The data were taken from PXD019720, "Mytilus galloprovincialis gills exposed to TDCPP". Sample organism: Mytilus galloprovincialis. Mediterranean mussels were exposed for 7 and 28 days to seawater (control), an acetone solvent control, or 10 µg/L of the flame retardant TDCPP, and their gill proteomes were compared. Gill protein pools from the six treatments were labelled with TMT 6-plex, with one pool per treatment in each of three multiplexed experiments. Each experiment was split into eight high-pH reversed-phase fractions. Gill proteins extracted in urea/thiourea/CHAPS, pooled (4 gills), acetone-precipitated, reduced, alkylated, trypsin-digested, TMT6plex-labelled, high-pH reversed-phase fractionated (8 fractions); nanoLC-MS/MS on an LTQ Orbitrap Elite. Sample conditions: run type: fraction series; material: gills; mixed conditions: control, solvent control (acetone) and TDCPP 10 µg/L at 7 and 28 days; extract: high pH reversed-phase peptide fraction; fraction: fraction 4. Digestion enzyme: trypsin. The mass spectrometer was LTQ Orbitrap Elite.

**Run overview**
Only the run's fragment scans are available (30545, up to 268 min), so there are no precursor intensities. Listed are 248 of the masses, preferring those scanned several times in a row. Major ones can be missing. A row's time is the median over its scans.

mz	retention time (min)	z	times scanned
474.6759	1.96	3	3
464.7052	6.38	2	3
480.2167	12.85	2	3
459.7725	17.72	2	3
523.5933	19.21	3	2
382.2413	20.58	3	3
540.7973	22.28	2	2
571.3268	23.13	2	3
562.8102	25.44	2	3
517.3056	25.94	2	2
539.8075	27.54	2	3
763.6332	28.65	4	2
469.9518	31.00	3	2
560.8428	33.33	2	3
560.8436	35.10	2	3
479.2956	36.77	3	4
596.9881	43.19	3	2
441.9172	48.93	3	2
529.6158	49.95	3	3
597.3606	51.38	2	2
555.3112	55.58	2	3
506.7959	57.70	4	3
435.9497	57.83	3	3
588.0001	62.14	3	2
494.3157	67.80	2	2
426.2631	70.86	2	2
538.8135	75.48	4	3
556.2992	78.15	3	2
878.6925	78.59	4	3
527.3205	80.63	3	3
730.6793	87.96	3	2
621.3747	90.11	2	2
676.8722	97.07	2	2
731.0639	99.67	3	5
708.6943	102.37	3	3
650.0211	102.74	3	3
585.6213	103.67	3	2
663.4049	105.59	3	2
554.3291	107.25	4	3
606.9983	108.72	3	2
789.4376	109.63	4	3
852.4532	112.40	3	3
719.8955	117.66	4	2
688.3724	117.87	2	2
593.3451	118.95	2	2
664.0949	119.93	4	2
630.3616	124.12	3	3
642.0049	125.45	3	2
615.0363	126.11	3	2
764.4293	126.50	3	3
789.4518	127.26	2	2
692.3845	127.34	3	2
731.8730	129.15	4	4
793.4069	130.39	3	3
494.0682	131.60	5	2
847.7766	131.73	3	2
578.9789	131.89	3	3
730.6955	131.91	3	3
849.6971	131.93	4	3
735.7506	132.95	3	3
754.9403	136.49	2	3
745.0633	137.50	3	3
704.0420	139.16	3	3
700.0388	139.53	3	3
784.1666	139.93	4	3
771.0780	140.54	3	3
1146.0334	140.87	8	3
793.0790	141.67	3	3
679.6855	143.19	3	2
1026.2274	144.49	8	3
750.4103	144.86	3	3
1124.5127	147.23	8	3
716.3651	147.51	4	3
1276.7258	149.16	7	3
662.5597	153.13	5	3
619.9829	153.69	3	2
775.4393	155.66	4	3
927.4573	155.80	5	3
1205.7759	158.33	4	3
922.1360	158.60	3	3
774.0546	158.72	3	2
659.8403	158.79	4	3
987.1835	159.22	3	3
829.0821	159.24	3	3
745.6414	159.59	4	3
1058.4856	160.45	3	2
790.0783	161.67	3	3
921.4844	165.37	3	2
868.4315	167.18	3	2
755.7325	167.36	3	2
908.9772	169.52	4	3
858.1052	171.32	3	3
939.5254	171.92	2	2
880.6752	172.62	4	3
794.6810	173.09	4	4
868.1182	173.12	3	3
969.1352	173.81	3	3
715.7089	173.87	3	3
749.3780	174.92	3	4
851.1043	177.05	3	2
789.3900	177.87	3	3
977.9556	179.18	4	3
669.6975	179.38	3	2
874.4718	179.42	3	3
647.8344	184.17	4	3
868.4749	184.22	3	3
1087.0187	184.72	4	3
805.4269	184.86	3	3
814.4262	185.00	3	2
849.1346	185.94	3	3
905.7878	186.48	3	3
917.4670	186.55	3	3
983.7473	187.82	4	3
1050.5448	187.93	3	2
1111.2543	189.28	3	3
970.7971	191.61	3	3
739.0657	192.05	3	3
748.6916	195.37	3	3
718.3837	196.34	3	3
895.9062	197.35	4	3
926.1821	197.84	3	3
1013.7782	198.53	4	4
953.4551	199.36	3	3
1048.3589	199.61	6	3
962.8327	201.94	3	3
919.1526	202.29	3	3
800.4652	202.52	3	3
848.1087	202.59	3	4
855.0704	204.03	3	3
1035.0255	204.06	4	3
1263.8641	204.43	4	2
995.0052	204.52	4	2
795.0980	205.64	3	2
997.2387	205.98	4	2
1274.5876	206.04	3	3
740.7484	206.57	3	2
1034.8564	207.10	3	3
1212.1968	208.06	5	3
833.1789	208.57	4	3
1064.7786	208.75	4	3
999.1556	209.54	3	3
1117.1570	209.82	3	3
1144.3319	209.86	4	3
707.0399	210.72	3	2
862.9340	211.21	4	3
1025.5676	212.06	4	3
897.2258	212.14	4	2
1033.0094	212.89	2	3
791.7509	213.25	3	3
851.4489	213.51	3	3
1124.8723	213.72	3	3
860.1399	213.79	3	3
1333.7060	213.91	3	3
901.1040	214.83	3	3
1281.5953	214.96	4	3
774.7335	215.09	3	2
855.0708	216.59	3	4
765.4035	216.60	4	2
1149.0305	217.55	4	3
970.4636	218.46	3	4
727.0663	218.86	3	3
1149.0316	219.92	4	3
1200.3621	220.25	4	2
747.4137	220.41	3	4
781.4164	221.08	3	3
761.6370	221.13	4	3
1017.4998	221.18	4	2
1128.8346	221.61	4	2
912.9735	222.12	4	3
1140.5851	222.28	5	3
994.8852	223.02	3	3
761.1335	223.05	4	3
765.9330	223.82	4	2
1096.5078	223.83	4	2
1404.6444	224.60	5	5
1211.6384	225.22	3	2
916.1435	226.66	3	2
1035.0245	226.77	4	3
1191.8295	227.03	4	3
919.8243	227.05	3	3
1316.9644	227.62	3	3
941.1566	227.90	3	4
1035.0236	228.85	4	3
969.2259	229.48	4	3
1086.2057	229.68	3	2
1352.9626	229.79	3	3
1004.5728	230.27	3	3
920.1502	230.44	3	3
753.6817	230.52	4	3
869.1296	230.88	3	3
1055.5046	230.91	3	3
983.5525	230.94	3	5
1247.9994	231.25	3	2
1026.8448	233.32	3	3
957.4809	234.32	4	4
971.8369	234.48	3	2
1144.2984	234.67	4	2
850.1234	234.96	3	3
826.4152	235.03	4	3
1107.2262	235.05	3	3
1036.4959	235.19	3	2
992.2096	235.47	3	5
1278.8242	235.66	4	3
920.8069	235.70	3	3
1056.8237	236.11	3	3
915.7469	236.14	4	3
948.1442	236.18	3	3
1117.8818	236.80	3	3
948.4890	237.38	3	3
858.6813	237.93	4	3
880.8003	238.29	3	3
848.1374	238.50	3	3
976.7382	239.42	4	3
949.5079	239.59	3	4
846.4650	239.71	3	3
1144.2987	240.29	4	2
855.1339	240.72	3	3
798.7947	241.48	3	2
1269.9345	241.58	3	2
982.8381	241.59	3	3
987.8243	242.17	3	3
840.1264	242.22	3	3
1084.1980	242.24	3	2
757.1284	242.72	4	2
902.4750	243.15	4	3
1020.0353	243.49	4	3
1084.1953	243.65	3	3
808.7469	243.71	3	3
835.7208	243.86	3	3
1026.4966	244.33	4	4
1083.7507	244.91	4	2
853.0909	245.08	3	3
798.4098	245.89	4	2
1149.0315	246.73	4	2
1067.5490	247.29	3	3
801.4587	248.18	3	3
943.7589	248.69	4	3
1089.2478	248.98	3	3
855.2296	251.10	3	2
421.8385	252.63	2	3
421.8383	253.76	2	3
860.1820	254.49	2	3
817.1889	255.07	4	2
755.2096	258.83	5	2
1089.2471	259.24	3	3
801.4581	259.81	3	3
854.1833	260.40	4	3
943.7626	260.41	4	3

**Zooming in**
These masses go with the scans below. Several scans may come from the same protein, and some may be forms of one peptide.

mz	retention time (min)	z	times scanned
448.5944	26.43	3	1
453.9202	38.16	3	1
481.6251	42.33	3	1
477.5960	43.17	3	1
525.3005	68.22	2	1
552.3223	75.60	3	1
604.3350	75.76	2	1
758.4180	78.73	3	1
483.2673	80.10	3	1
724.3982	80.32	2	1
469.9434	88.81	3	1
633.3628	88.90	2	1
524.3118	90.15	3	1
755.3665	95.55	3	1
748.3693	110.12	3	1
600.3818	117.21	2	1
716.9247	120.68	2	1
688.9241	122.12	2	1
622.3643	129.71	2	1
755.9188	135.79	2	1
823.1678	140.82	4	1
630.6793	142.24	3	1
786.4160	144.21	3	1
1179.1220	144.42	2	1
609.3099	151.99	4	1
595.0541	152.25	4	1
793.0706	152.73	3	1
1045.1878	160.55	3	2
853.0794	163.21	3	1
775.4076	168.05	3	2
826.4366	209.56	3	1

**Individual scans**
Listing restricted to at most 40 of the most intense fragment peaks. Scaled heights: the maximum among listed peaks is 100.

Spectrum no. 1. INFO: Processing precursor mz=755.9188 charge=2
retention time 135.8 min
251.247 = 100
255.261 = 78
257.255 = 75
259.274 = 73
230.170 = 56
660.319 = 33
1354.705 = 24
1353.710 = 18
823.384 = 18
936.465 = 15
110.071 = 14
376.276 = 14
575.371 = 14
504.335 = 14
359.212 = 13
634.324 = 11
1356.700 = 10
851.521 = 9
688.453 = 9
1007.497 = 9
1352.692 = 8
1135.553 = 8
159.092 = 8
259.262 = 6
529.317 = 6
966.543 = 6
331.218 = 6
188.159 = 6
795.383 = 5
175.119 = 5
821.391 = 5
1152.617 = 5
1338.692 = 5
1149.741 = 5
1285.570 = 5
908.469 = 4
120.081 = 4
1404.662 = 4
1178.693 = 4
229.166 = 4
Peaks accounted for: 376.276 (y1 +K[TMT6plex]); 504.335 (y2 +Q); 575.371 (y3 +A); 688.453 (y4 +L); 851.521 (y5 +Y); 966.543 (y6 +D); 1152.617 (y7 +W); 359.212 (b1 +[TMT6plex]-E); 660.319 (b3 +WD); 823.384 (b4 +Y); 936.465 (b5 +L); 1007.497 (b6 +A); 1135.553 (b7 +Q); 331.218 (a1); 795.383 (a4); 908.469 (a5); 159.092 (imm(W)); 230.170 (whole tag)
Match: [TMT6plex]-EWDYLAQK[TMT6plex], probability 0.99
Protein: MORN repeat-containing protein 3 (MGAL_10B066686, A0A8B6D6L8)

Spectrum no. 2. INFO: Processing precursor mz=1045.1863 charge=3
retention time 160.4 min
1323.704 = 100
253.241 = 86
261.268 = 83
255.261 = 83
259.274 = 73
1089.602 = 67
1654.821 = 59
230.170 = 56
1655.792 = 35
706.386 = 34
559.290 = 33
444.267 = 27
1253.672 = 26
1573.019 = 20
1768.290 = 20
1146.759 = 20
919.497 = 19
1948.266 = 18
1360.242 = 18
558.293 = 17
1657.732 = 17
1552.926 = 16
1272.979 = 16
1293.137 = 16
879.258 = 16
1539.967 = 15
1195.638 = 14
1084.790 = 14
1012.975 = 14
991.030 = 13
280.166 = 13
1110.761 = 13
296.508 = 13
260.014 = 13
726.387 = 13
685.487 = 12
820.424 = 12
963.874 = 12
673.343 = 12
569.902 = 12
Peaks accounted for: 706.386 (y6); 820.424 (y7 +N); 919.497 (y8 +V); 1089.602 (y10 +GL); 1323.704 (y12 +AY); 1654.821 (y15 +ESD); 444.267 (b2 +[TMT6plex]-VD); 559.290 (b3 +D); 673.343 (b4 +N); 230.170 (whole tag)
Match: [TMT6plex]-VDDNK[TMT6plex]NYGDESDAYGLVNPSIFSR, probability 0.90
Protein: EF-hand domain-containing protein (MGAL_10B085288, A0A8B6FRA0)

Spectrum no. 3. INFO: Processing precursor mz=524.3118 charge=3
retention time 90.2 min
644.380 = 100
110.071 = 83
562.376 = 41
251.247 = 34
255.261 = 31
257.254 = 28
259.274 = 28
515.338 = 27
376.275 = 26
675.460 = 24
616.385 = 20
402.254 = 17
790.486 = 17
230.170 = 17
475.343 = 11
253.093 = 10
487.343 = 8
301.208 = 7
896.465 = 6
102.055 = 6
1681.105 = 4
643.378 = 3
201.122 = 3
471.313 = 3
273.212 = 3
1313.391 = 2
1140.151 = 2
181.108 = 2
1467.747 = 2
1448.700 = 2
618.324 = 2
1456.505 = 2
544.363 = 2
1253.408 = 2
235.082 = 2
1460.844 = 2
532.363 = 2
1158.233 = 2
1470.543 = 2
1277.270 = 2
Peaks accounted for: 376.275 (y1 +K[TMT6plex]); 475.343 (y2 +V); 562.376 (y3 +S); 675.460 (y4 +I); 790.486 (y5 +D); 301.208 (b1 +[TMT6plex]-A); 402.254 (b2 +T); 515.338 (b3 +L); 644.380 (b4 +E); 896.465 (b6 +HD); 544.363 (y3-H2O); 273.212 (a1); 487.343 (a3); 616.385 (a4); 201.122 (int IS); 253.093 (int HD); 102.055 (imm(E)); 110.071 (imm(H)); 230.170 (whole tag)
Match: [TMT6plex]-ATLEHDISVK[TMT6plex], probability 0.99
Protein: Tektin (MGAL_10B037938, A0A8B6HQ37)

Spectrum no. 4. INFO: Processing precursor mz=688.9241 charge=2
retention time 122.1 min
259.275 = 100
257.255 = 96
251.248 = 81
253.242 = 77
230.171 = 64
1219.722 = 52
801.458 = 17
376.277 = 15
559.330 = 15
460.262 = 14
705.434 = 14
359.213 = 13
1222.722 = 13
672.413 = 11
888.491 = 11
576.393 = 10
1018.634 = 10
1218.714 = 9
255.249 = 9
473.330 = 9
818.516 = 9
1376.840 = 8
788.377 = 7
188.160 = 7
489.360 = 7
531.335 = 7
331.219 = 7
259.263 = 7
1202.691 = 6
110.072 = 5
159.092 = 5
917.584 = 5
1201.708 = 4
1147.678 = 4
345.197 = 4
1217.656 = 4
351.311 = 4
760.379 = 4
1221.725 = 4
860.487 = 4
Peaks accounted for: 376.277 (y1 +K[TMT6plex]); 489.360 (y2 +I); 576.393 (y3 +S); 705.434 (y4 +E); 818.516 (y5 +L); 917.584 (y6 +V); 1018.634 (y7 +T); 359.213 (b1 +[TMT6plex]-E); 460.262 (b2 +T); 559.330 (b3 +V); 672.413 (b4 +L); 801.458 (b5 +E); 888.491 (b6 +S); 331.219 (a1); 531.335 (a3); 1376.840 (precursor); 230.171 (whole tag)
Match: [TMT6plex]-ETVLESIK[TMT6plex], probability 0.99
Protein: ATPase family AAA domain-containing protein 3A/B (MGAL_10B032973, A0A8B6EWB3)

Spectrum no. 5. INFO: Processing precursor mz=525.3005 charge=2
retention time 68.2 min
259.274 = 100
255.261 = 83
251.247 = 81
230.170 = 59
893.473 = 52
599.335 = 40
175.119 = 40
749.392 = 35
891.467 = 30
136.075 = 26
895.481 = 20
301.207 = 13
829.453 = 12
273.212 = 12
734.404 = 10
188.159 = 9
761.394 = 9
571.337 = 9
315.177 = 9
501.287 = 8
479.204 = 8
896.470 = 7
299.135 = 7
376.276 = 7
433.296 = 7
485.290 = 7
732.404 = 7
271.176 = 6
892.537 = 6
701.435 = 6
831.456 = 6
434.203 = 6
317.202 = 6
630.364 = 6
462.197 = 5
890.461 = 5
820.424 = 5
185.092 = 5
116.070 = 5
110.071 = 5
Peaks accounted for: 175.119 (y1 +R); 749.392 (y6); 301.207 (b1 +[TMT6plex]-A); 485.290 (b3 +PS); 599.335 (b4 +N); 271.176 (y2-NH3); 273.212 (a1); 571.337 (a4); 299.135 (int PSN); 462.197 (int PSNY); 136.075 (imm(Y)); 230.170 (whole tag)
Match: [TMT6plex]-APSNYLR, probability 0.35; or another sequence or form, probability 0.65
Protein: EF-hand domain-containing protein (MGAL_10B085288, A0A8B6FRA0), if the peptide is right

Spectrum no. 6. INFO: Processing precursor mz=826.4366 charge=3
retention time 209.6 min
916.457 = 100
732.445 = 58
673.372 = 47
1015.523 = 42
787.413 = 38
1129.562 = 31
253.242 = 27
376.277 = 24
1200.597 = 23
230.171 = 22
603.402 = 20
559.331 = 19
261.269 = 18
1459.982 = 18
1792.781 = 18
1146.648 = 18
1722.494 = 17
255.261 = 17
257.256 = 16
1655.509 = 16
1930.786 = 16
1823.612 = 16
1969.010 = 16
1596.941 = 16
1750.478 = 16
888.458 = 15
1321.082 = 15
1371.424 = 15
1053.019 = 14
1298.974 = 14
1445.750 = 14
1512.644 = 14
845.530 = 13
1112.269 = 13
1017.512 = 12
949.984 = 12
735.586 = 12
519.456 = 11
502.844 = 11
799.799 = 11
Peaks accounted for: 376.277 (y1 +K[TMT6plex]); 603.402 (y3 +NL); 732.445 (y4 +E); 845.530 (y5 +I); 1146.648 (y8 +ATE); 559.331 (b3 +[TMT6plex]-SEL); 673.372 (b4 +N); 787.413 (b5 +N); 916.457 (b6 +E); 1015.523 (b7 +V); 1129.562 (b8 +N); 1200.597 (b9 +A); 1445.750 (y11-NH3); 888.458 (a6); 230.171 (whole tag)
Match: [TMT6plex]-SELNNEVNAMATEIENLK[TMT6plex], probability 0.99
Protein: Tektin (MGAL_10B037938, A0A8B6HQ37)

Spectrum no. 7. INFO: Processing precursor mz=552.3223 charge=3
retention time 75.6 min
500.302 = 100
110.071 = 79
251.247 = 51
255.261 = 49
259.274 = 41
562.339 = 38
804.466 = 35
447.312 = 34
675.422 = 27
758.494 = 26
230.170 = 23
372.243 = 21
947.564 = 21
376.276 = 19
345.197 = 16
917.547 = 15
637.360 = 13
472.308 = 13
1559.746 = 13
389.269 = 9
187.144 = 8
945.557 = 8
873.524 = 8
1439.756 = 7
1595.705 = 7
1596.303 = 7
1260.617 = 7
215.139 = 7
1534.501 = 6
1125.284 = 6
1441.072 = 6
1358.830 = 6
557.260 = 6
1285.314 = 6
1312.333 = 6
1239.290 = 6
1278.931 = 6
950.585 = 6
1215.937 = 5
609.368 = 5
Peaks accounted for: 376.276 (y1 +K[TMT6plex]); 447.312 (y2 +A); 562.339 (y3 +D); 675.422 (y4 +I); 804.466 (y5 +E); 917.547 (y6 +L); 372.243 (b2 +[TMT6plex]-AA); 500.302 (b3 +Q); 637.360 (b4 +H); 472.308 (a3); 609.368 (a4); 187.144 (int TL-CO); 215.139 (int TL); 110.071 (imm(H)); 230.170 (whole tag)
Match: [TMT6plex]-AAQHTLEIDAK[TMT6plex], probability 0.99
Protein: Tektin (MGAL_10B037938, A0A8B6HQ37)

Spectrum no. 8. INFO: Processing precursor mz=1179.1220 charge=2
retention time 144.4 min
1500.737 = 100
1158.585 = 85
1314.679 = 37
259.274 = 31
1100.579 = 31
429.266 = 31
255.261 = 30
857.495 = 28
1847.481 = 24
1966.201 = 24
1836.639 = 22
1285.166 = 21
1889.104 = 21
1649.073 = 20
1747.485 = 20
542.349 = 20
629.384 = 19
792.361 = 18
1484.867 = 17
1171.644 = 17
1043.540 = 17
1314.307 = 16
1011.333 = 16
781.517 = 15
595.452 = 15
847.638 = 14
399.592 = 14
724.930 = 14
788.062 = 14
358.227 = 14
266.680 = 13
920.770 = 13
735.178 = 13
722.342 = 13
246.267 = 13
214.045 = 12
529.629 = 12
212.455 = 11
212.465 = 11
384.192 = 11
Peaks accounted for: 792.361 (y7); 1158.585 (y11); 1314.679 (y13 +GV); 1500.737 (y15 +GE); 358.227 (b2 +[TMT6plex]-GA); 429.266 (b3 +A); 542.349 (b4 +L); 629.384 (b5 +S); 857.495 (b7 +LD); 1043.540 (b9 +GE); 1100.579 (b10 +G)
Match: [TMT6plex]-GAALSLDGEGVPVVAC[Carbamidomethyl]PSTATR, probability 0.90
Protein: Acetyl-CoA hydrolase (MGAL_10B032800, A0A8B6EXG2)

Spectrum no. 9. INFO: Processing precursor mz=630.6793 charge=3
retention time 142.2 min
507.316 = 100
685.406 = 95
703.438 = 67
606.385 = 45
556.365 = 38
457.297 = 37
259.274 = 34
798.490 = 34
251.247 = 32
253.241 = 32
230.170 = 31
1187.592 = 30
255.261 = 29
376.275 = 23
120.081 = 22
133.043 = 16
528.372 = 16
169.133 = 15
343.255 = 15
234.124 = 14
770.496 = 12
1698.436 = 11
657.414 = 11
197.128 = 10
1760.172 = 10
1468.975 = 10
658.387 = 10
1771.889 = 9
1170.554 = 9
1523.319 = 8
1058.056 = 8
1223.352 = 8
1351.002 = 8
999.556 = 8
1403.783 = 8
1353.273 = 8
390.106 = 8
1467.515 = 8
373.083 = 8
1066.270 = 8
Peaks accounted for: 376.275 (y1 +K[TMT6plex]); 507.316 (y2 +M); 606.385 (y3 +V); 703.438 (y4 +P); 343.255 (b1 +[TMT6plex]-I); 457.297 (b2 +N); 556.365 (b3 +V); 685.406 (b4 +E); 798.490 (b5 +L); 1187.592 (b8 +C[Carbamidomethyl]ND); 528.372 (a3); 657.414 (a4); 770.496 (a5); 169.133 (int PV-CO); 197.128 (int PV); 390.106 (int C[Carbamidomethyl]ND); 133.043 (imm(C(cam))); 230.170 (whole tag)
Match: [TMT6plex]-INVELC[Carbamidomethyl]NDPVMK[TMT6plex], probability 0.99
Protein: Tektin (MGAL_10B037938, A0A8B6HQ37)

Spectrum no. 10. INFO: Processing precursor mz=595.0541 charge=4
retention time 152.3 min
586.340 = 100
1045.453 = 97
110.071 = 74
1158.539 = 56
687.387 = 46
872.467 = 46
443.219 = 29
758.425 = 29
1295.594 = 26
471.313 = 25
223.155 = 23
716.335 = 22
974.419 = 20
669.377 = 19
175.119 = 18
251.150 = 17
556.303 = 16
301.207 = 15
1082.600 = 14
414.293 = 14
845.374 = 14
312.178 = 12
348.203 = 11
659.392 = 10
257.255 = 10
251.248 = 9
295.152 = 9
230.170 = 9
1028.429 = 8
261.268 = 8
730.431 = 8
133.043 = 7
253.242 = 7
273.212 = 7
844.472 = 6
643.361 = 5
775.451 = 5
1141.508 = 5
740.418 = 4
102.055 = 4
Peaks accounted for: 175.119 (y1 +R); 312.178 (y2 +H); 443.219 (y3 +M); 556.303 (y4 +L); 716.335 (y5 +C[Carbamidomethyl]); 845.374 (y6 +E); 974.419 (y7 +E); 1045.453 (y8 +A); 1158.539 (y9 +I); 1295.594 (y10 +H); 301.207 (b1 +[TMT6plex]-A); 414.293 (b2 +L); 471.313 (b3 +G); 586.340 (b4 +D); 687.387 (b5 +T); 758.425 (b6 +A); 872.467 (b7 +N); 1082.600 (b9 +PL); 295.152 (y2-NH3); 1028.429 (y8-NH3); 1141.508 (y9-NH3); 669.377 (b5-H2O); 740.418 (b6-H2O); 273.212 (a1); 659.392 (a5); 730.431 (a6); 844.472 (a7); 223.155 (int LH-CO); 251.150 (int LH); 348.203 (int PLH); 102.055 (imm(E)); 110.071 (imm(H)); 133.043 (imm(C(cam))); 230.170 (whole tag)
Match: [TMT6plex]-ALGDTANPLHIAEEC[Carbamidomethyl]LMHR, probability 0.99
Protein: Tektin (MGAL_10B037938, A0A8B6HQ37)

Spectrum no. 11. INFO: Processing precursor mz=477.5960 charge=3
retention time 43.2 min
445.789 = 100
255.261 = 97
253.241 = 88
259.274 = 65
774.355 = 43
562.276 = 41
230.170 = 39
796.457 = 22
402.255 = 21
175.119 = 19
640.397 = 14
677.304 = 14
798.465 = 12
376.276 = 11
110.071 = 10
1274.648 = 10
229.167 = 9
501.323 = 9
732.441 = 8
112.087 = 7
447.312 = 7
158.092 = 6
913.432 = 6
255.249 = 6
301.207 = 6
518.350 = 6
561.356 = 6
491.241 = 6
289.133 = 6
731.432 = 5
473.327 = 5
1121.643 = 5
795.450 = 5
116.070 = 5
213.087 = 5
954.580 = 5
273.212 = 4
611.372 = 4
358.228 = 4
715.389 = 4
Peaks accounted for: 175.119 (y1 +R); 491.241 (y4 +GQM); 562.276 (y5 +A); 677.304 (y6 +D); 774.355 (y7 +P); 301.207 (b1 +[TMT6plex]-A); 402.255 (b2 +T); 501.323 (b3 +V); 158.092 (y1-NH3); 289.133 (y2-NH3); 913.432 (y8-NH3); 640.397 (b4-NH3); 273.212 (a1); 473.327 (a3); 112.087 (imm(R-NH3)); 230.170 (whole tag)
Match: [TMT6plex]-ATVRPDAGQMR, probability 0.99
Protein: EF-hand domain-containing protein (MGAL_10B085288, A0A8B6FRA0)

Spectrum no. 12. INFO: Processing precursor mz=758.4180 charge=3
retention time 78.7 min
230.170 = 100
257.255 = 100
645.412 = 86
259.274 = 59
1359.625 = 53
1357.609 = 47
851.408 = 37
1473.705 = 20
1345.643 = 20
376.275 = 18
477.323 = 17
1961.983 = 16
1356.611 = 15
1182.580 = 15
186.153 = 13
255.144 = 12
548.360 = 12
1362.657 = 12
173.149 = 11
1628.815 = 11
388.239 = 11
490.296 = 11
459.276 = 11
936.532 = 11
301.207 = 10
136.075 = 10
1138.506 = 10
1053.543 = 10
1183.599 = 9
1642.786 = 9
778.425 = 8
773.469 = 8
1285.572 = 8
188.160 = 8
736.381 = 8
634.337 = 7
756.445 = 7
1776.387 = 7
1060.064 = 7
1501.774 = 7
Peaks accounted for: 376.275 (y1 +K[TMT6plex]); 477.323 (y2 +T); 548.360 (y3 +A); 645.412 (y4 +P); 773.469 (y5 +Q); 936.532 (y6 +Y); 301.207 (b1 +[TMT6plex]-A); 388.239 (b2 +S); 459.276 (b3 +A); 736.381 (b5 +YN); 851.408 (b6 +D); 1628.815 (b10); 756.445 (y5-NH3); 778.425 (int K[TMT6plex]EYQ); 136.075 (imm(Y)); 230.170 (whole tag)
Match: [TMT6plex]-ASAYNDK[TMT6plex]EYQPATK[TMT6plex], probability 0.99
Protein: Putative C1q domain containing protein MgC1q63 (MgC1q63, F0V4A0)

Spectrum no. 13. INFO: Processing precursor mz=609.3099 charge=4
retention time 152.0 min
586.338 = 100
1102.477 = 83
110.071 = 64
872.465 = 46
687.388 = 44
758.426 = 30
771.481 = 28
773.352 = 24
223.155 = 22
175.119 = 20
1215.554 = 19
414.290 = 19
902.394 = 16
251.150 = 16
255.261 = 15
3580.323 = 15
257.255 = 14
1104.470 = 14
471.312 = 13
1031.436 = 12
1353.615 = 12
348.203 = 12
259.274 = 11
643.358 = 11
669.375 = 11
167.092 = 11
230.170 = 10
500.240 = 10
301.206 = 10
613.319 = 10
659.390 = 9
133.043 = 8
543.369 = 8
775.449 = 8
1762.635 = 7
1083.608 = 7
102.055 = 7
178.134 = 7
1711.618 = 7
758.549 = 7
Compared with scan 10, the neutral mass is about 57.02 Da heavier. The peaks in common include scan 10's b1, b2, b3, b4, b5, b6, b7 and y1. Shifted by that mass: scan 10's y3 to 500.240, y4 to 613.319, y5 to 773.352, y6 to 902.394, y7 to 1031.436.
Peaks accounted for: 175.119 (y1 +R); 500.240 (y3 +MH[Carbamidomethyl]); 613.319 (y4 +L); 773.352 (y5 +C[Carbamidomethyl]); 902.394 (y6 +E); 1031.436 (y7 +E); 1102.477 (y8 +A); 1215.554 (y9 +I); 301.206 (b1 +[TMT6plex]-A); 414.290 (b2 +L); 471.312 (b3 +G); 586.338 (b4 +D); 687.388 (b5 +T); 758.426 (b6 +A); 872.465 (b7 +N); 669.375 (b5-H2O); 659.390 (a5); 223.155 (int LH-CO); 251.150 (int LH); 348.203 (int PLH); 102.055 (imm(E)); 110.071 (imm(H)); 133.043 (imm(C(cam))); 230.170 (whole tag)
Match: [TMT6plex]-ALGDTANPLHIAEEC[Carbamidomethyl]LMH[Carbamidomethyl]R, probability 0.65; or [TMT6plex]-ALGDTANPLHIAEEC[Carbamidomethyl]LM[Carbamidomethyl]HR, probability 0.10; or another sequence or form, probability 0.25
These differ only in where the modification sits.
Protein: Tektin (MGAL_10B037938, A0A8B6HQ37), if the peptide is right

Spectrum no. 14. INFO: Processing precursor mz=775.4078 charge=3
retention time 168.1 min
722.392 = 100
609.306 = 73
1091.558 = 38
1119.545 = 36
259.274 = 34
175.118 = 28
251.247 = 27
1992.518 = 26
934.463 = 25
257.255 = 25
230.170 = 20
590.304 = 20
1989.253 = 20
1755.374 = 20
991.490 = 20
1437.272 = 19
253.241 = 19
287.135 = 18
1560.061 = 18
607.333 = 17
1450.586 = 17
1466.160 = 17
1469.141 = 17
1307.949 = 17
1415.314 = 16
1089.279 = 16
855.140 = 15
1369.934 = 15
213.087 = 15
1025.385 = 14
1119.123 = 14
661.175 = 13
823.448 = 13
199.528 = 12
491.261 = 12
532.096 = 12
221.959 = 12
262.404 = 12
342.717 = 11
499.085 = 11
Peaks accounted for: 175.118 (y1 +R); 607.333 (y4 +ERF); 609.306 (b3 +[TMT6plex]-SYE); 722.392 (b4 +L); 934.463 (b6 +PD); 991.490 (b7 +G); 1119.545 (b8 +Q); 590.304 (y4-NH3); 1091.558 (a8); 230.170 (whole tag)
Match: [TMT6plex]-SYELPDGQVITIGDERFR, probability 0.90
Protein: Actin (MGAL_10B057782, A0A8B6E8X9)

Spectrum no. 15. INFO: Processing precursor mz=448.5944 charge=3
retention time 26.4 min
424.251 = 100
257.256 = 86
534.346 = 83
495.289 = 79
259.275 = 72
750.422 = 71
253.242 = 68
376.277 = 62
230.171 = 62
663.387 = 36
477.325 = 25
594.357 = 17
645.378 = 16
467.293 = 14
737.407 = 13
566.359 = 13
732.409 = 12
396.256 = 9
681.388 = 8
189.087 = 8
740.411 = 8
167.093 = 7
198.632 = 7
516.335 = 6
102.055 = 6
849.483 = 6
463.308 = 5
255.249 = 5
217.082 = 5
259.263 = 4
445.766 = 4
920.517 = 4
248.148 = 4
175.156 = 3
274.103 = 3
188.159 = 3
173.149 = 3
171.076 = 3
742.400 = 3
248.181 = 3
Peaks accounted for: 376.277 (y1 +K[TMT6plex]); 477.325 (y2 +T); 534.346 (y3 +G); 663.387 (y4 +E); 750.422 (y5 +S); 849.483 (y6 +V); 424.251 (b1 +[TMT6plex]-H[Carbamidomethyl]); 495.289 (b2 +A); 248.148 (b2++); 594.357 (b3 +V); 681.388 (b4 +S); 516.335 (y3-H2O); 645.378 (y4-H2O); 732.409 (y5-H2O); 396.256 (a1); 467.293 (a2); 566.359 (a3); 189.087 (int SE-CO); 217.082 (int SE); 274.103 (int SEG); 102.055 (imm(E)); 230.171 (whole tag)
Match: [TMT6plex]-H[Carbamidomethyl]AVSEGTK[TMT6plex], probability 0.90
Protein: Histone H2B (H2B, Q6WV89)

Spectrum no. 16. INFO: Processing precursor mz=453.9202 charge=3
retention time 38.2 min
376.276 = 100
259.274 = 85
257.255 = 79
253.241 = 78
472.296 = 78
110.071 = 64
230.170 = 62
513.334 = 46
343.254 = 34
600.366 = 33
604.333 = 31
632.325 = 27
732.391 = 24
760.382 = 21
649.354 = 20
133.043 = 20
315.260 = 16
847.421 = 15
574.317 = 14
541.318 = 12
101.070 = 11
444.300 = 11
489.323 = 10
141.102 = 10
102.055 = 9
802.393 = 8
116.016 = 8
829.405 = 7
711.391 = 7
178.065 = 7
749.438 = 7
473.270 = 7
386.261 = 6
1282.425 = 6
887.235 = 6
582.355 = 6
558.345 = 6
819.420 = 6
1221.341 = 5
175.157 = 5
Peaks accounted for: 376.276 (y1 +K[TMT6plex]); 513.334 (y2 +H); 600.366 (y3 +S); 343.254 (b1 +[TMT6plex]-I); 472.296 (b2 +E); 632.325 (b3 +C[Carbamidomethyl]); 760.382 (b4 +Q); 847.421 (b5 +S); 582.355 (y3-H2O); 711.391 (y4-NH3); 829.405 (b5-H2O); 315.260 (a1); 444.300 (a2); 604.333 (a3); 732.391 (a4); 819.420 (a5); 101.070 (imm(Q)); 102.055 (imm(E)); 110.071 (imm(H)); 133.043 (imm(C(cam))); 230.170 (whole tag)
Match: [TMT6plex]-IEC[Carbamidomethyl]QSHK[TMT6plex], probability 0.99
Protein: Proteasome subunit alpha type (MGAL_10B051070, A0A8B6HUT7)

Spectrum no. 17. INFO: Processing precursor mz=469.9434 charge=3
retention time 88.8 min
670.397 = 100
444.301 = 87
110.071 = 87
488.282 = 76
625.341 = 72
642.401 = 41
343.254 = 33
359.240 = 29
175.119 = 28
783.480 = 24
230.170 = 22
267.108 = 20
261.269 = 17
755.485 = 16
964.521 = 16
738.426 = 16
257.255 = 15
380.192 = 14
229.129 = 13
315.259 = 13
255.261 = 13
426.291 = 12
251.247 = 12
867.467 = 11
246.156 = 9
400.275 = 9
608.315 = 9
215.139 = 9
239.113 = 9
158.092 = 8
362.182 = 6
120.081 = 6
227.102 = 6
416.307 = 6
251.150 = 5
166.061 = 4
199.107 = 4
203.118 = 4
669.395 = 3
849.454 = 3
Peaks accounted for: 175.119 (y1 +R); 246.156 (y2 +A); 359.240 (y3 +I); 488.282 (y4 +E); 625.341 (y5 +H); 738.426 (y6 +I); 867.467 (y7 +E); 964.521 (y8 +P); 343.254 (b1 +[TMT6plex]-L); 444.301 (b2 +T); 670.397 (b4 +PE); 783.480 (b5 +I); 158.092 (y1-NH3); 229.129 (y2-NH3); 608.315 (y5-NH3); 849.454 (y7-H2O); 426.291 (b2-H2O); 315.259 (a1); 416.307 (a2); 642.401 (a4); 755.485 (a5); 199.107 (int TP); 227.102 (int PE); 239.113 (int HE-CO); 251.150 (int IH); 267.108 (int HE); 362.182 (int EIH-H2O); 380.192 (int EIH); 110.071 (imm(H)); 230.170 (whole tag)
Match: [TMT6plex]-LTPEIHEIAR, probability 0.99
Protein: Acetyl-CoA hydrolase (MGAL_10B032800, A0A8B6EXG2)

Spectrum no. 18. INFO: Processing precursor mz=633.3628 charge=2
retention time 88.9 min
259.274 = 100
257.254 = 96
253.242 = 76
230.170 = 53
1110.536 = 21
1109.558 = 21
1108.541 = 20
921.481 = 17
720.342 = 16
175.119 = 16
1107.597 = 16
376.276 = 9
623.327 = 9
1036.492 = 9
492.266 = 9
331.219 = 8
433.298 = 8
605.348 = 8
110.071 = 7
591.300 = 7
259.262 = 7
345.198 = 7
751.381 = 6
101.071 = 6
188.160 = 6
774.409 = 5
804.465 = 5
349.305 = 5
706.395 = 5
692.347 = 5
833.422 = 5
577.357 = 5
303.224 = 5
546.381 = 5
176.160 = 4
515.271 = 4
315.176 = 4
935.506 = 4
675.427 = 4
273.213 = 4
Peaks accounted for: 376.276 (y1 +K[TMT6plex]); 433.298 (y2 +G); 546.381 (y3 +I); 675.427 (y4 +E); 804.465 (y5 +E); 935.506 (y6 +M); 331.219 (b1 +[TMT6plex]-T); 591.300 (b3 +ME); 720.342 (b4 +E); 833.422 (b5 +I); 303.224 (a1); 692.347 (a4); 230.170 (whole tag)
Match: [TMT6plex]-TMEEIGK[TMT6plex], probability 0.90
Protein: NADP-dependent oxidoreductase domain-containing protein (MGAL_10B042927, A0A8B6GMD2)

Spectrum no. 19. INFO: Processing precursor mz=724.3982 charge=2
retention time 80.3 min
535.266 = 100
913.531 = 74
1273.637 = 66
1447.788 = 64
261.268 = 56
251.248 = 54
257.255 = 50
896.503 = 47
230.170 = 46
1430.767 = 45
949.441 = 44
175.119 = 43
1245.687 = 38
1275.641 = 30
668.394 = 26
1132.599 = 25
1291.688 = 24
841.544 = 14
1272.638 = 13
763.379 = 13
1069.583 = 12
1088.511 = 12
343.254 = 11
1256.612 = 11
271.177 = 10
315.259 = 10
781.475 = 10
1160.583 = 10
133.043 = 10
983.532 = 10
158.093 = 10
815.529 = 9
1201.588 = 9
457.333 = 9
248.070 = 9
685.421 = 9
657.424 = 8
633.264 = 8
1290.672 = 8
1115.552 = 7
Peaks accounted for: 175.119 (y1 +R); 535.266 (y4 +SC[Carbamidomethyl]L); 763.379 (y6 +ID); 949.441 (y8 +GE); 343.254 (b1 +[TMT6plex]-L); 685.421 (b4 +RGE); 913.531 (b6 +ID); 1160.583 (b8 +SC[Carbamidomethyl]); 158.093 (y1-NH3); 271.177 (y2-NH3); 633.264 (y5-NH3); 1088.511 (y9-NH3); 668.394 (b4-NH3); 781.475 (b5-NH3); 896.503 (b6-NH3); 983.532 (b7-NH3); 315.259 (a1); 657.424 (a4); 1132.599 (a8); 1447.788 (precursor); 248.070 (int SC[Carbamidomethyl]); 133.043 (imm(C(cam))); 230.170 (whole tag)
Match: [TMT6plex]-LRGEIDSC[Carbamidomethyl]LR, probability 0.99
Protein: Tektin (MGAL_10B037938, A0A8B6HQ37)

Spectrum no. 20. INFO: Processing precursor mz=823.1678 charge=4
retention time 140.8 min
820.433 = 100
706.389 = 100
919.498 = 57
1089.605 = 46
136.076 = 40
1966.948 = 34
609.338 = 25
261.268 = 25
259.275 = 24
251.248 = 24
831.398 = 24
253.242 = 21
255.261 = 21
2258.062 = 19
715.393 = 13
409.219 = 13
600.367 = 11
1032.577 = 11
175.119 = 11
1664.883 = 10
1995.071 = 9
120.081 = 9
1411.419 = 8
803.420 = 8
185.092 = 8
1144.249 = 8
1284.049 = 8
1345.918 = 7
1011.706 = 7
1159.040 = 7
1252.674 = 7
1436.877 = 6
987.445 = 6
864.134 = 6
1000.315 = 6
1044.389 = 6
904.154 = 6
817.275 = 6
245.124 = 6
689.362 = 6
Against scan 2, this peptide measures about 156.11 Da heavier. Shared peaks include that scan's y6, y7, y8 and y10. Moved by the same mass: that scan's b2 to 600.367 (b3 here), b3 to 715.393 (b4 here).
Peaks accounted for: 175.119 (y1 +R); 409.219 (y3 +FS); 609.338 (y5 +SI); 706.389 (y6 +P); 820.433 (y7 +N); 919.498 (y8 +V); 1032.577 (y9 +L); 1089.605 (y10 +G); 1252.674 (y11 +Y); 600.367 (b3 +[TMT6plex]-RVD); 715.393 (b4 +D); 1966.948 (b13); 2258.062 (b16 +AYG); 245.124 (y2-NH3); 689.362 (y6-NH3); 185.092 (int PS); 120.081 (imm(F)); 136.076 (imm(Y))
Match: [TMT6plex]-RVDDNK[TMT6plex]NYGDESDAYGLVNPSIFSR, probability 0.99
Protein: EF-hand domain-containing protein (MGAL_10B085288, A0A8B6FRA0)

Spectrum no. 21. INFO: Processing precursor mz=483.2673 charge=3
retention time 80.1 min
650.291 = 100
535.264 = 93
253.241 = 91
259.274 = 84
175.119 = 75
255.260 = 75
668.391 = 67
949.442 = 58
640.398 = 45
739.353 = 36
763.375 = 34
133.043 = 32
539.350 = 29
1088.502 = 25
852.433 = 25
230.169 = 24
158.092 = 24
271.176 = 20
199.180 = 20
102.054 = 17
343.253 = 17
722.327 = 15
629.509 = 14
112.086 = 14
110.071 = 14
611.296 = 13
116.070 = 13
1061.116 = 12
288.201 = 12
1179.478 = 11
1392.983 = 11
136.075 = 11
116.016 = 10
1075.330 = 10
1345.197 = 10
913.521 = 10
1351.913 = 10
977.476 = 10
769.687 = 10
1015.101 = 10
Same neutral mass as scan 19, at another charge and at about the same time. The peaks in common include that scan's b1, b6, y1, y4, y6 and y8.
Peaks accounted for: 175.119 (y1 +R); 288.201 (y2 +L); 535.264 (y4 +SC[Carbamidomethyl]); 650.291 (y5 +D); 763.375 (y6 +I); 949.442 (y8 +GE); 343.253 (b1 +[TMT6plex]-L); 913.521 (b6); 158.092 (y1-NH3); 271.176 (y2-NH3); 1088.502 (y9-NH3); 539.350 (b3-NH3); 668.391 (b4-NH3); 102.054 (imm(E)); 112.086 (imm(R-NH3)); 133.043 (imm(C(cam))); 230.169 (whole tag)
Match: [TMT6plex]-LRGEIDSC[Carbamidomethyl]LR, probability 0.99
Protein: Tektin (MGAL_10B037938, A0A8B6HQ37)

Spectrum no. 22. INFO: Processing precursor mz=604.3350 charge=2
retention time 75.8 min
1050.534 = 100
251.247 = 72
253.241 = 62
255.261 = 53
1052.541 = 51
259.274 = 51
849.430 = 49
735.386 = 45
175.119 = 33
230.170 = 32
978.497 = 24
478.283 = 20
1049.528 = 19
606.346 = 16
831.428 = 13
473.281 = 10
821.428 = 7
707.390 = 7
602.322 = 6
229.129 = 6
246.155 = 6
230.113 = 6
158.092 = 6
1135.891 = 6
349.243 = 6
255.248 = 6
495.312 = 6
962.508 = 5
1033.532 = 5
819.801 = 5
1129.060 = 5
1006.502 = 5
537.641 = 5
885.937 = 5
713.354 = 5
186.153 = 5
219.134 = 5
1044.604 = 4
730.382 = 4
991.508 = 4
Peaks accounted for: 175.119 (y1 +R); 246.155 (y2 +A); 473.281 (y4 +NI); 602.322 (y5 +E); 730.382 (y6 +Q); 831.428 (y7 +T); 478.283 (b2 +[TMT6plex]-FT); 606.346 (b3 +Q); 735.386 (b4 +E); 849.430 (b5 +N); 962.508 (b6 +I); 1033.532 (b7 +A); 158.092 (y1-NH3); 229.129 (y2-NH3); 713.354 (y6-NH3); 349.243 (a1); 707.390 (a4); 821.428 (a5); 230.170 (whole tag)
Match: [TMT6plex]-FTQENIAR, probability 0.99
Protein: Tektin (MGAL_10B037938, A0A8B6HQ37)

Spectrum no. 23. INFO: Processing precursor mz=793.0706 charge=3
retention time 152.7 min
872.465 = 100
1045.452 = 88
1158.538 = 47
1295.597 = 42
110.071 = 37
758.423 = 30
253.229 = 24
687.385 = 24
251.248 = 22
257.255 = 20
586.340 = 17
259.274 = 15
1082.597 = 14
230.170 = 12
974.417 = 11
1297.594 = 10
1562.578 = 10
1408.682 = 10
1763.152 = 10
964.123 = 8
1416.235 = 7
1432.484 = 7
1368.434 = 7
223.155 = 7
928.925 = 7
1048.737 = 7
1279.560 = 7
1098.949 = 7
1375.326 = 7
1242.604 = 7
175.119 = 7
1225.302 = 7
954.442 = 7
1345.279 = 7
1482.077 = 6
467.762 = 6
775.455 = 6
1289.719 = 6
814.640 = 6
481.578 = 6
Same neutral mass as scan 10, at another charge and at about the same time. Recurring here: scan 10's b6, b7, b9, y1, y7, y8, y9 and y10.
Peaks accounted for: 175.119 (y1 +R); 974.417 (y7); 1045.452 (y8 +A); 1158.538 (y9 +I); 1295.597 (y10 +H); 1408.682 (y11 +L); 586.340 (b4); 687.385 (b5 +T); 758.423 (b6 +A); 872.465 (b7 +N); 1082.597 (b9 +PL); 110.071 (imm(H)); 230.170 (whole tag)
Match: [TMT6plex]-ALGDTANPLHIAEEC[Carbamidomethyl]LMHR, probability 0.99
Protein: Tektin (MGAL_10B037938, A0A8B6HQ37)

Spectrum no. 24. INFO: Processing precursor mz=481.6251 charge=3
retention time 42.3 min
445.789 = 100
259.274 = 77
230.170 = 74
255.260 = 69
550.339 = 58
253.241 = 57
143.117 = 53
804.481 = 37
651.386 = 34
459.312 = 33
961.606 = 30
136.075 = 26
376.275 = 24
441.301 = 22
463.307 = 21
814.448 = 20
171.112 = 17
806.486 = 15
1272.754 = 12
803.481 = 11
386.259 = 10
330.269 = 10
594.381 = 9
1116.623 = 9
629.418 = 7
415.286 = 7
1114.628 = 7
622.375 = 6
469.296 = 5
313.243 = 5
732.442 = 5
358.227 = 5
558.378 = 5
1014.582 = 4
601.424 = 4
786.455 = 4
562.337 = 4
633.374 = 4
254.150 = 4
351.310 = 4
Peaks accounted for: 376.275 (y1 +K[TMT6plex]); 463.307 (y2 +S); 550.339 (y3 +S); 651.386 (y4 +T); 814.448 (y5 +Y); 1272.754 (y7 +TK[TMT6plex]); 171.112 (b2 +AV); 629.418 (b4 +TK[TMT6plex]); 633.374 (y4-H2O); 254.150 (b3-H2O); 143.117 (a2); 601.424 (a4); 558.378 (int VTK[TMT6plex]); 622.375 (int TK[TMT6plex]Y); 136.075 (imm(Y)); 230.170 (whole tag)
Match: AVTK[TMT6plex]YTSSK[TMT6plex], probability 0.99
Protein: Histone H2B (H2B, Q6WV89)

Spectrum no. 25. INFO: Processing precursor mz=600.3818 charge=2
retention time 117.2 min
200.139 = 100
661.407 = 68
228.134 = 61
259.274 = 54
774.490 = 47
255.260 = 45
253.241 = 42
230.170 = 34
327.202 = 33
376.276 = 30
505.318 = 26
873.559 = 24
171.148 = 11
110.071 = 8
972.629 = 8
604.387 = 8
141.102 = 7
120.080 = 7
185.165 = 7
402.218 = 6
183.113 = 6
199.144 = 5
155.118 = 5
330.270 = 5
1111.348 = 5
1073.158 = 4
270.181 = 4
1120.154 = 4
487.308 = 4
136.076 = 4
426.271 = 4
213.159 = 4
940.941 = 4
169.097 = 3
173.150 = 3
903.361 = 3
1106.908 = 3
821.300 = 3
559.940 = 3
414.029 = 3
Peaks accounted for: 376.276 (y1 +K[TMT6plex]); 505.318 (y2 +E); 604.387 (y3 +V); 661.407 (y4 +G); 774.490 (y5 +L); 873.559 (y6 +V); 972.629 (y7 +V); 228.134 (b2 +NI); 327.202 (b3 +V); 426.271 (b4 +V); 487.308 (y2-H2O); 200.139 (a2); 171.148 (int VV-CO); 185.165 (int IV-CO); 199.144 (int VV); 213.159 (int IV); 270.181 (int VLG); 230.170 (whole tag)
Match: NIVVLGVEK[TMT6plex], probability 0.99
Protein: Proteasome subunit alpha type (MGAL_10B051070, A0A8B6HUT7)

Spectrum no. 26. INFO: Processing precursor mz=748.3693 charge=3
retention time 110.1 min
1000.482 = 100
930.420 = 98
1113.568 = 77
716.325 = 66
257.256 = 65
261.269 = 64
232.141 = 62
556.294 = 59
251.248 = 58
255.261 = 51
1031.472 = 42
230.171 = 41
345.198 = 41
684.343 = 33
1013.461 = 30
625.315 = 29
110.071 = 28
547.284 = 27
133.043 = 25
Peaks accounted for: 232.141 (y2 +GR); 547.284 (y5 +SID); 684.343 (y6 +H); 1000.482 (y9 +STQ); 1113.568 (y10 +L); 345.198 (b1 +[TMT6plex]-D); 556.294 (b3 +PN); 716.325 (b4 +C[Carbamidomethyl]); 930.420 (b6 +VD); 1031.472 (b7 +T); 1013.461 (b7-H2O); 110.071 (imm(H)); 133.043 (imm(C(cam))); 230.171 (whole tag)
Match: [TMT6plex]-DPNC[Carbamidomethyl]VDTVLSTQHSIDGR, probability 0.99
Protein: RNA-binding protein Musashi (MGAL_10B043474, A0A8B6D2S3)

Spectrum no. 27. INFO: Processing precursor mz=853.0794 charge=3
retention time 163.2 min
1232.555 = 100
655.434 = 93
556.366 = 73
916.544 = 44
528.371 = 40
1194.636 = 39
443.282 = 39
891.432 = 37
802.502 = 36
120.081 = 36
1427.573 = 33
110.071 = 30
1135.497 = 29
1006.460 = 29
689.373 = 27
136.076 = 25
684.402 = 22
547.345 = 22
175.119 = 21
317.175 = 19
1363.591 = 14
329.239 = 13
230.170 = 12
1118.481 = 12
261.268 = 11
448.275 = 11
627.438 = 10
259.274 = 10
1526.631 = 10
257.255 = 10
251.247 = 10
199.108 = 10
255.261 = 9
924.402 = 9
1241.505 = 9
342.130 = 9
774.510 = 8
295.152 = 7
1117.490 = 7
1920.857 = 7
Peaks accounted for: 175.119 (y1 +R); 689.373 (y5); 891.432 (y7 +SD); 1006.460 (y8 +D); 1135.497 (y9 +E); 1232.555 (y10 +P); 1363.591 (y11 +M); 329.239 (b1 +[TMT6plex]-V); 443.282 (b2 +N); 556.366 (b3 +I); 655.434 (b4 +V); 802.502 (b5 +F); 916.544 (b6 +N); 1194.636 (b8 +YD); 295.152 (y2-NH3); 1117.490 (y9-H2O); 1118.481 (y9-NH3); 528.371 (a3); 627.438 (a4); 774.510 (a5); 342.130 (int PED); 110.071 (imm(H)); 120.081 (imm(F)); 136.076 (imm(Y)); 230.170 (whole tag)
Match: [TMT6plex]-VNIVFNYDMPEDSDTYLHR, probability 0.99
Protein: RNA helicase (MGAL_10B028600, A0A8B6HFM6)
Apparently also in the isolation window: [TMT6plex]-AFVHWYVGEGMEEGEFSEAR (3+), giving 448.275 (b2); 547.345 (b3); 684.402 (b4); 924.402 (y8); 1241.505 (y11); 1427.573 (y13)

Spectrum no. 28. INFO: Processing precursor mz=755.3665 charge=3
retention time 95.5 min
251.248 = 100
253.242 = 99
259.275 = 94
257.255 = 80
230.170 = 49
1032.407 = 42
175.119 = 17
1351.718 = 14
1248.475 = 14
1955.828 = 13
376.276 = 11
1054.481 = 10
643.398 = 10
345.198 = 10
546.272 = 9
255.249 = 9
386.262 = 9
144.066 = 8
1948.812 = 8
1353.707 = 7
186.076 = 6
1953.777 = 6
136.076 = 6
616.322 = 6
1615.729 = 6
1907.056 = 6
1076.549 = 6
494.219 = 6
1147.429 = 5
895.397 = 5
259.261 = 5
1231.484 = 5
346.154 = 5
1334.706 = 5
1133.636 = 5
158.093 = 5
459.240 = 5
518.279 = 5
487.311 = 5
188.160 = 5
Peaks accounted for: 175.119 (y1 +R); 494.219 (y4 +MGM); 1032.407 (y8); 1147.429 (y9 +D); 1248.475 (y10 +T); 345.198 (b1 +[TMT6plex]-D); 459.240 (b2 +N); 546.272 (b3 +S); 158.093 (y1-NH3); 346.154 (y3-NH3); 518.279 (a3); 136.076 (imm(Y)); 230.170 (whole tag)
Match: [TMT6plex]-DNSLK[TMT6plex]TDSQYC[Carbamidomethyl]MGMR, probability 0.99
Protein: Tektin (MGAL_10B037938, A0A8B6HQ37)

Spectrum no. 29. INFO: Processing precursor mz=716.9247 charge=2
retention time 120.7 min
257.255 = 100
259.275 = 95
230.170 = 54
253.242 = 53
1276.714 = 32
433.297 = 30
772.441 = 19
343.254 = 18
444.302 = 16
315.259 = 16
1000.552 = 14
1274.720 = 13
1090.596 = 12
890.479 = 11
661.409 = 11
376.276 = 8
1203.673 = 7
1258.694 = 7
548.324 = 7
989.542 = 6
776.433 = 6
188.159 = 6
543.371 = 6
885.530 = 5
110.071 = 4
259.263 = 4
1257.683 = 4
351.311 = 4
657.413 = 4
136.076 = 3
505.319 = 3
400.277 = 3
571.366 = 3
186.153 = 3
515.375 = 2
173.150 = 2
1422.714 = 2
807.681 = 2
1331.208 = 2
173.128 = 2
Peaks accounted for: 376.276 (y1 +K[TMT6plex]); 433.297 (y2 +G); 548.324 (y3 +D); 661.409 (y4 +L); 776.433 (y5 +D); 890.479 (y6 +N); 989.542 (y7 +V); 1090.596 (y8 +T); 343.254 (b1 +[TMT6plex]-L); 444.302 (b2 +T); 543.371 (b3 +V); 657.413 (b4 +N); 772.441 (b5 +D); 885.530 (b6 +L); 1000.552 (b7 +D); 315.259 (a1); 515.375 (a3); 230.170 (whole tag)
Match: [TMT6plex]-LTVNDLDGK[TMT6plex], probability 0.99
Protein: Calcyclin-binding protein (MGAL_10B089095, A0A8B6CEY4)

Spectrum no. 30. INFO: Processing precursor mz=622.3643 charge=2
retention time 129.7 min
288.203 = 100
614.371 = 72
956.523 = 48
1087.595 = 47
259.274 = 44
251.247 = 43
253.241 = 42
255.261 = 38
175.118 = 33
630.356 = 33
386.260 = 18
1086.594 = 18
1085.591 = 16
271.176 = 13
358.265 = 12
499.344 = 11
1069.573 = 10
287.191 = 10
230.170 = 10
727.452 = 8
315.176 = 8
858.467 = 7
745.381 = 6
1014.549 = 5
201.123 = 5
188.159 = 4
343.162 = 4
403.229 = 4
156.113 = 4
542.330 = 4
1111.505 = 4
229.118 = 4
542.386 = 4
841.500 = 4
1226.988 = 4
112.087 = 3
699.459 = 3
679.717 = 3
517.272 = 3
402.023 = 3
Peaks accounted for: 175.118 (y1 +R); 288.203 (y2 +L); 403.229 (y3 +D); 517.272 (y4 +N); 630.356 (y5 +I); 745.381 (y6 +D); 858.467 (y7 +I); 287.191 (b1 +[TMT6plex]-G); 386.260 (b2 +V); 499.344 (b3 +I); 614.371 (b4 +D); 727.452 (b5 +I); 841.500 (b6 +N); 956.523 (b7 +D); 271.176 (y2-NH3); 358.265 (a2); 699.459 (a5); 201.123 (int ID-CO); 229.118 (int ID); 343.162 (int DIN); 112.087 (imm(R-NH3)); 230.170 (whole tag)
Match: [TMT6plex]-GVIDINDLR, probability 0.99
Protein: EF-hand domain-containing protein (MGAL_10B085288, A0A8B6FRA0)

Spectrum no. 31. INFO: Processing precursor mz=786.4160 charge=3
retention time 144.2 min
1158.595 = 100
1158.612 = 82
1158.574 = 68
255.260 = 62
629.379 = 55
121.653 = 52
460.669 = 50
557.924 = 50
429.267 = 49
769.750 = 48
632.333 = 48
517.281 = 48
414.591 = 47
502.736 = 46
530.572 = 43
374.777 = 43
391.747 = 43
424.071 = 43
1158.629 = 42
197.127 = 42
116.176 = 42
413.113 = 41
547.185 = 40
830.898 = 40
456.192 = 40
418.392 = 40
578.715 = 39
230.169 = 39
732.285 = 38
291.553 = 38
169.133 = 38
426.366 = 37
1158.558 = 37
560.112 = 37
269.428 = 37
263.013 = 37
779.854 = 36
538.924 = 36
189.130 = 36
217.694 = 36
The same neutral mass as scan 8, in a different charge state and at about the same time. Shared peaks include scan 8's b3, b5 and y11.
Peaks accounted for: 632.333 (y6); 1158.595 (y11); 429.267 (b3 +[TMT6plex]-GAA); 629.379 (b5 +LS); 517.281 (y5-H2O); 230.169 (whole tag)
Match: [TMT6plex]-GAALSLDGEGVPVVAC[Carbamidomethyl]PSTATR, probability 0.60; or another sequence or form, probability 0.40
Protein: Acetyl-CoA hydrolase (MGAL_10B032800, A0A8B6EXG2), if the peptide is right

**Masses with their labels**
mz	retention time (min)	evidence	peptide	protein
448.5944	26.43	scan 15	[TMT6plex]-H[Carbamidomethyl]AVSEGTK[TMT6plex]	H2B
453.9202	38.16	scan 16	[TMT6plex]-IEC[Carbamidomethyl]QSHK[TMT6plex]	Proteasome subunit alpha type (A0A8B6HUT7)
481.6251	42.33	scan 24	AVTK[TMT6plex]YTSSK[TMT6plex]	H2B
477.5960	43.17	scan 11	[TMT6plex]-ATVRPDAGQMR	EF-hand domain-containing protein (A0A8B6FRA0)
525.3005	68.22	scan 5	[TMT6plex]-APSNYLR (only a guess)	EF-hand domain-containing protein (A0A8B6FRA0), if the peptide is right
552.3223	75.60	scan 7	[TMT6plex]-AAQHTLEIDAK[TMT6plex]	Tektin (A0A8B6HQ37)
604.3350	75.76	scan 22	[TMT6plex]-FTQENIAR	Tektin (A0A8B6HQ37)
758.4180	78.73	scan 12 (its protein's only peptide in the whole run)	[TMT6plex]-ASAYNDK[TMT6plex]EYQPATK[TMT6plex]	MgC1q63 (rests on one peptide)
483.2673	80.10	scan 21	[TMT6plex]-LRGEIDSC[Carbamidomethyl]LR	Tektin (A0A8B6HQ37)
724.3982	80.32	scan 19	[TMT6plex]-LRGEIDSC[Carbamidomethyl]LR	Tektin (A0A8B6HQ37)
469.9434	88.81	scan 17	[TMT6plex]-LTPEIHEIAR	Acetyl-CoA hydrolase (A0A8B6EXG2)
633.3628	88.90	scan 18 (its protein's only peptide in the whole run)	[TMT6plex]-TMEEIGK[TMT6plex]	NADP-dependent oxidoreductase domain-containing protein (A0A8B6GMD2) (rests on one peptide)
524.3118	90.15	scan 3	[TMT6plex]-ATLEHDISVK[TMT6plex]	Tektin (A0A8B6HQ37)
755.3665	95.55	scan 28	[TMT6plex]-DNSLK[TMT6plex]TDSQYC[Carbamidomethyl]MGMR	Tektin (A0A8B6HQ37)
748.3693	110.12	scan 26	[TMT6plex]-DPNC[Carbamidomethyl]VDTVLSTQHSIDGR	RNA-binding protein Musashi (A0A8B6D2S3)
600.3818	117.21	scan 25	NIVVLGVEK[TMT6plex]	Proteasome subunit alpha type (A0A8B6HUT7)
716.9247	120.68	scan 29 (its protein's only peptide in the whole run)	[TMT6plex]-LTVNDLDGK[TMT6plex]	Calcyclin-binding protein (A0A8B6CEY4) (rests on one peptide)
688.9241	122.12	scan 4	[TMT6plex]-ETVLESIK[TMT6plex]	ATPase family AAA domain-containing protein 3A/B (A0A8B6EWB3)
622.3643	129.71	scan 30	[TMT6plex]-GVIDINDLR	EF-hand domain-containing protein (A0A8B6FRA0)
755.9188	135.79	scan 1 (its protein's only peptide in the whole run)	[TMT6plex]-EWDYLAQK[TMT6plex]	MORN repeat-containing protein 3 (A0A8B6D6L8) (rests on one peptide)
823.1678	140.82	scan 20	[TMT6plex]-RVDDNK[TMT6plex]NYGDESDAYGLVNPSIFSR	EF-hand domain-containing protein (A0A8B6FRA0)
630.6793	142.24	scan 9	[TMT6plex]-INVELC[Carbamidomethyl]NDPVMK[TMT6plex]	Tektin (A0A8B6HQ37)
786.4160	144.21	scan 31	[TMT6plex]-GAALSLDGEGVPVVAC[Carbamidomethyl]PSTATR (uncertain)	Acetyl-CoA hydrolase (A0A8B6EXG2), if the peptide is right
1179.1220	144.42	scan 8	[TMT6plex]-GAALSLDGEGVPVVAC[Carbamidomethyl]PSTATR	Acetyl-CoA hydrolase (A0A8B6EXG2)
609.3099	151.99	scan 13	[TMT6plex]-ALGDTANPLHIAEEC[Carbamidomethyl]LMH[Carbamidomethyl]R (uncertain)	Tektin (A0A8B6HQ37), if the peptide is right
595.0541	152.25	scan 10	[TMT6plex]-ALGDTANPLHIAEEC[Carbamidomethyl]LMHR	Tektin (A0A8B6HQ37)
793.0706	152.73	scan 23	[TMT6plex]-ALGDTANPLHIAEEC[Carbamidomethyl]LMHR	Tektin (A0A8B6HQ37)
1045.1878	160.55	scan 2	[TMT6plex]-VDDNK[TMT6plex]NYGDESDAYGLVNPSIFSR	EF-hand domain-containing protein (A0A8B6FRA0)
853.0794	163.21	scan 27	[TMT6plex]-VNIVFNYDMPEDSDTYLHR	RNA helicase (A0A8B6HFM6)
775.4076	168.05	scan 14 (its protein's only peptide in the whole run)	[TMT6plex]-SYELPDGQVITIGDERFR	Actin (A0A8B6E8X9) (rests on one peptide)
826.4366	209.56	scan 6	[TMT6plex]-SELNNEVNAMATEIENLK[TMT6plex]	Tektin (A0A8B6HQ37)

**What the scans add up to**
- Scans 2, 11, 20 and 30: 4 peptides of EF-hand domain-containing protein (MGAL_10B085288, A0A8B6FRA0). These scans cover residues 63-73, 348-356 and 490-514 of its 589 residues. Scan 5 may belong here too.
- Scans 3, 6, 7, 9, 10, 19, 21, 22, 23 and 28: 8 peptides of Tektin (MGAL_10B037938, A0A8B6HQ37). These scans cover residues 152-169, 178-196, 243-253, 297-304, 315-324, 401-412 and 447-471 of its 489 residues. Scan 13 may belong here too.
- Scans 8 and 17: 2 peptides of Acetyl-CoA hydrolase (MGAL_10B032800, A0A8B6EXG2). These scans cover residues 990-999 and 1143-1164 of its 1239 residues. Scan 31 may belong here too.
- Scans 15 and 24: 2 peptides of Histone H2B (H2B, Q6WV89). These scans cover residues 108-124 of its 124 residues.
- Scans 16 and 25: 2 peptides of Proteasome subunit alpha type (MGAL_10B051070, A0A8B6HUT7). These scans cover residues 41-49 and 91-97 of its 249 residues.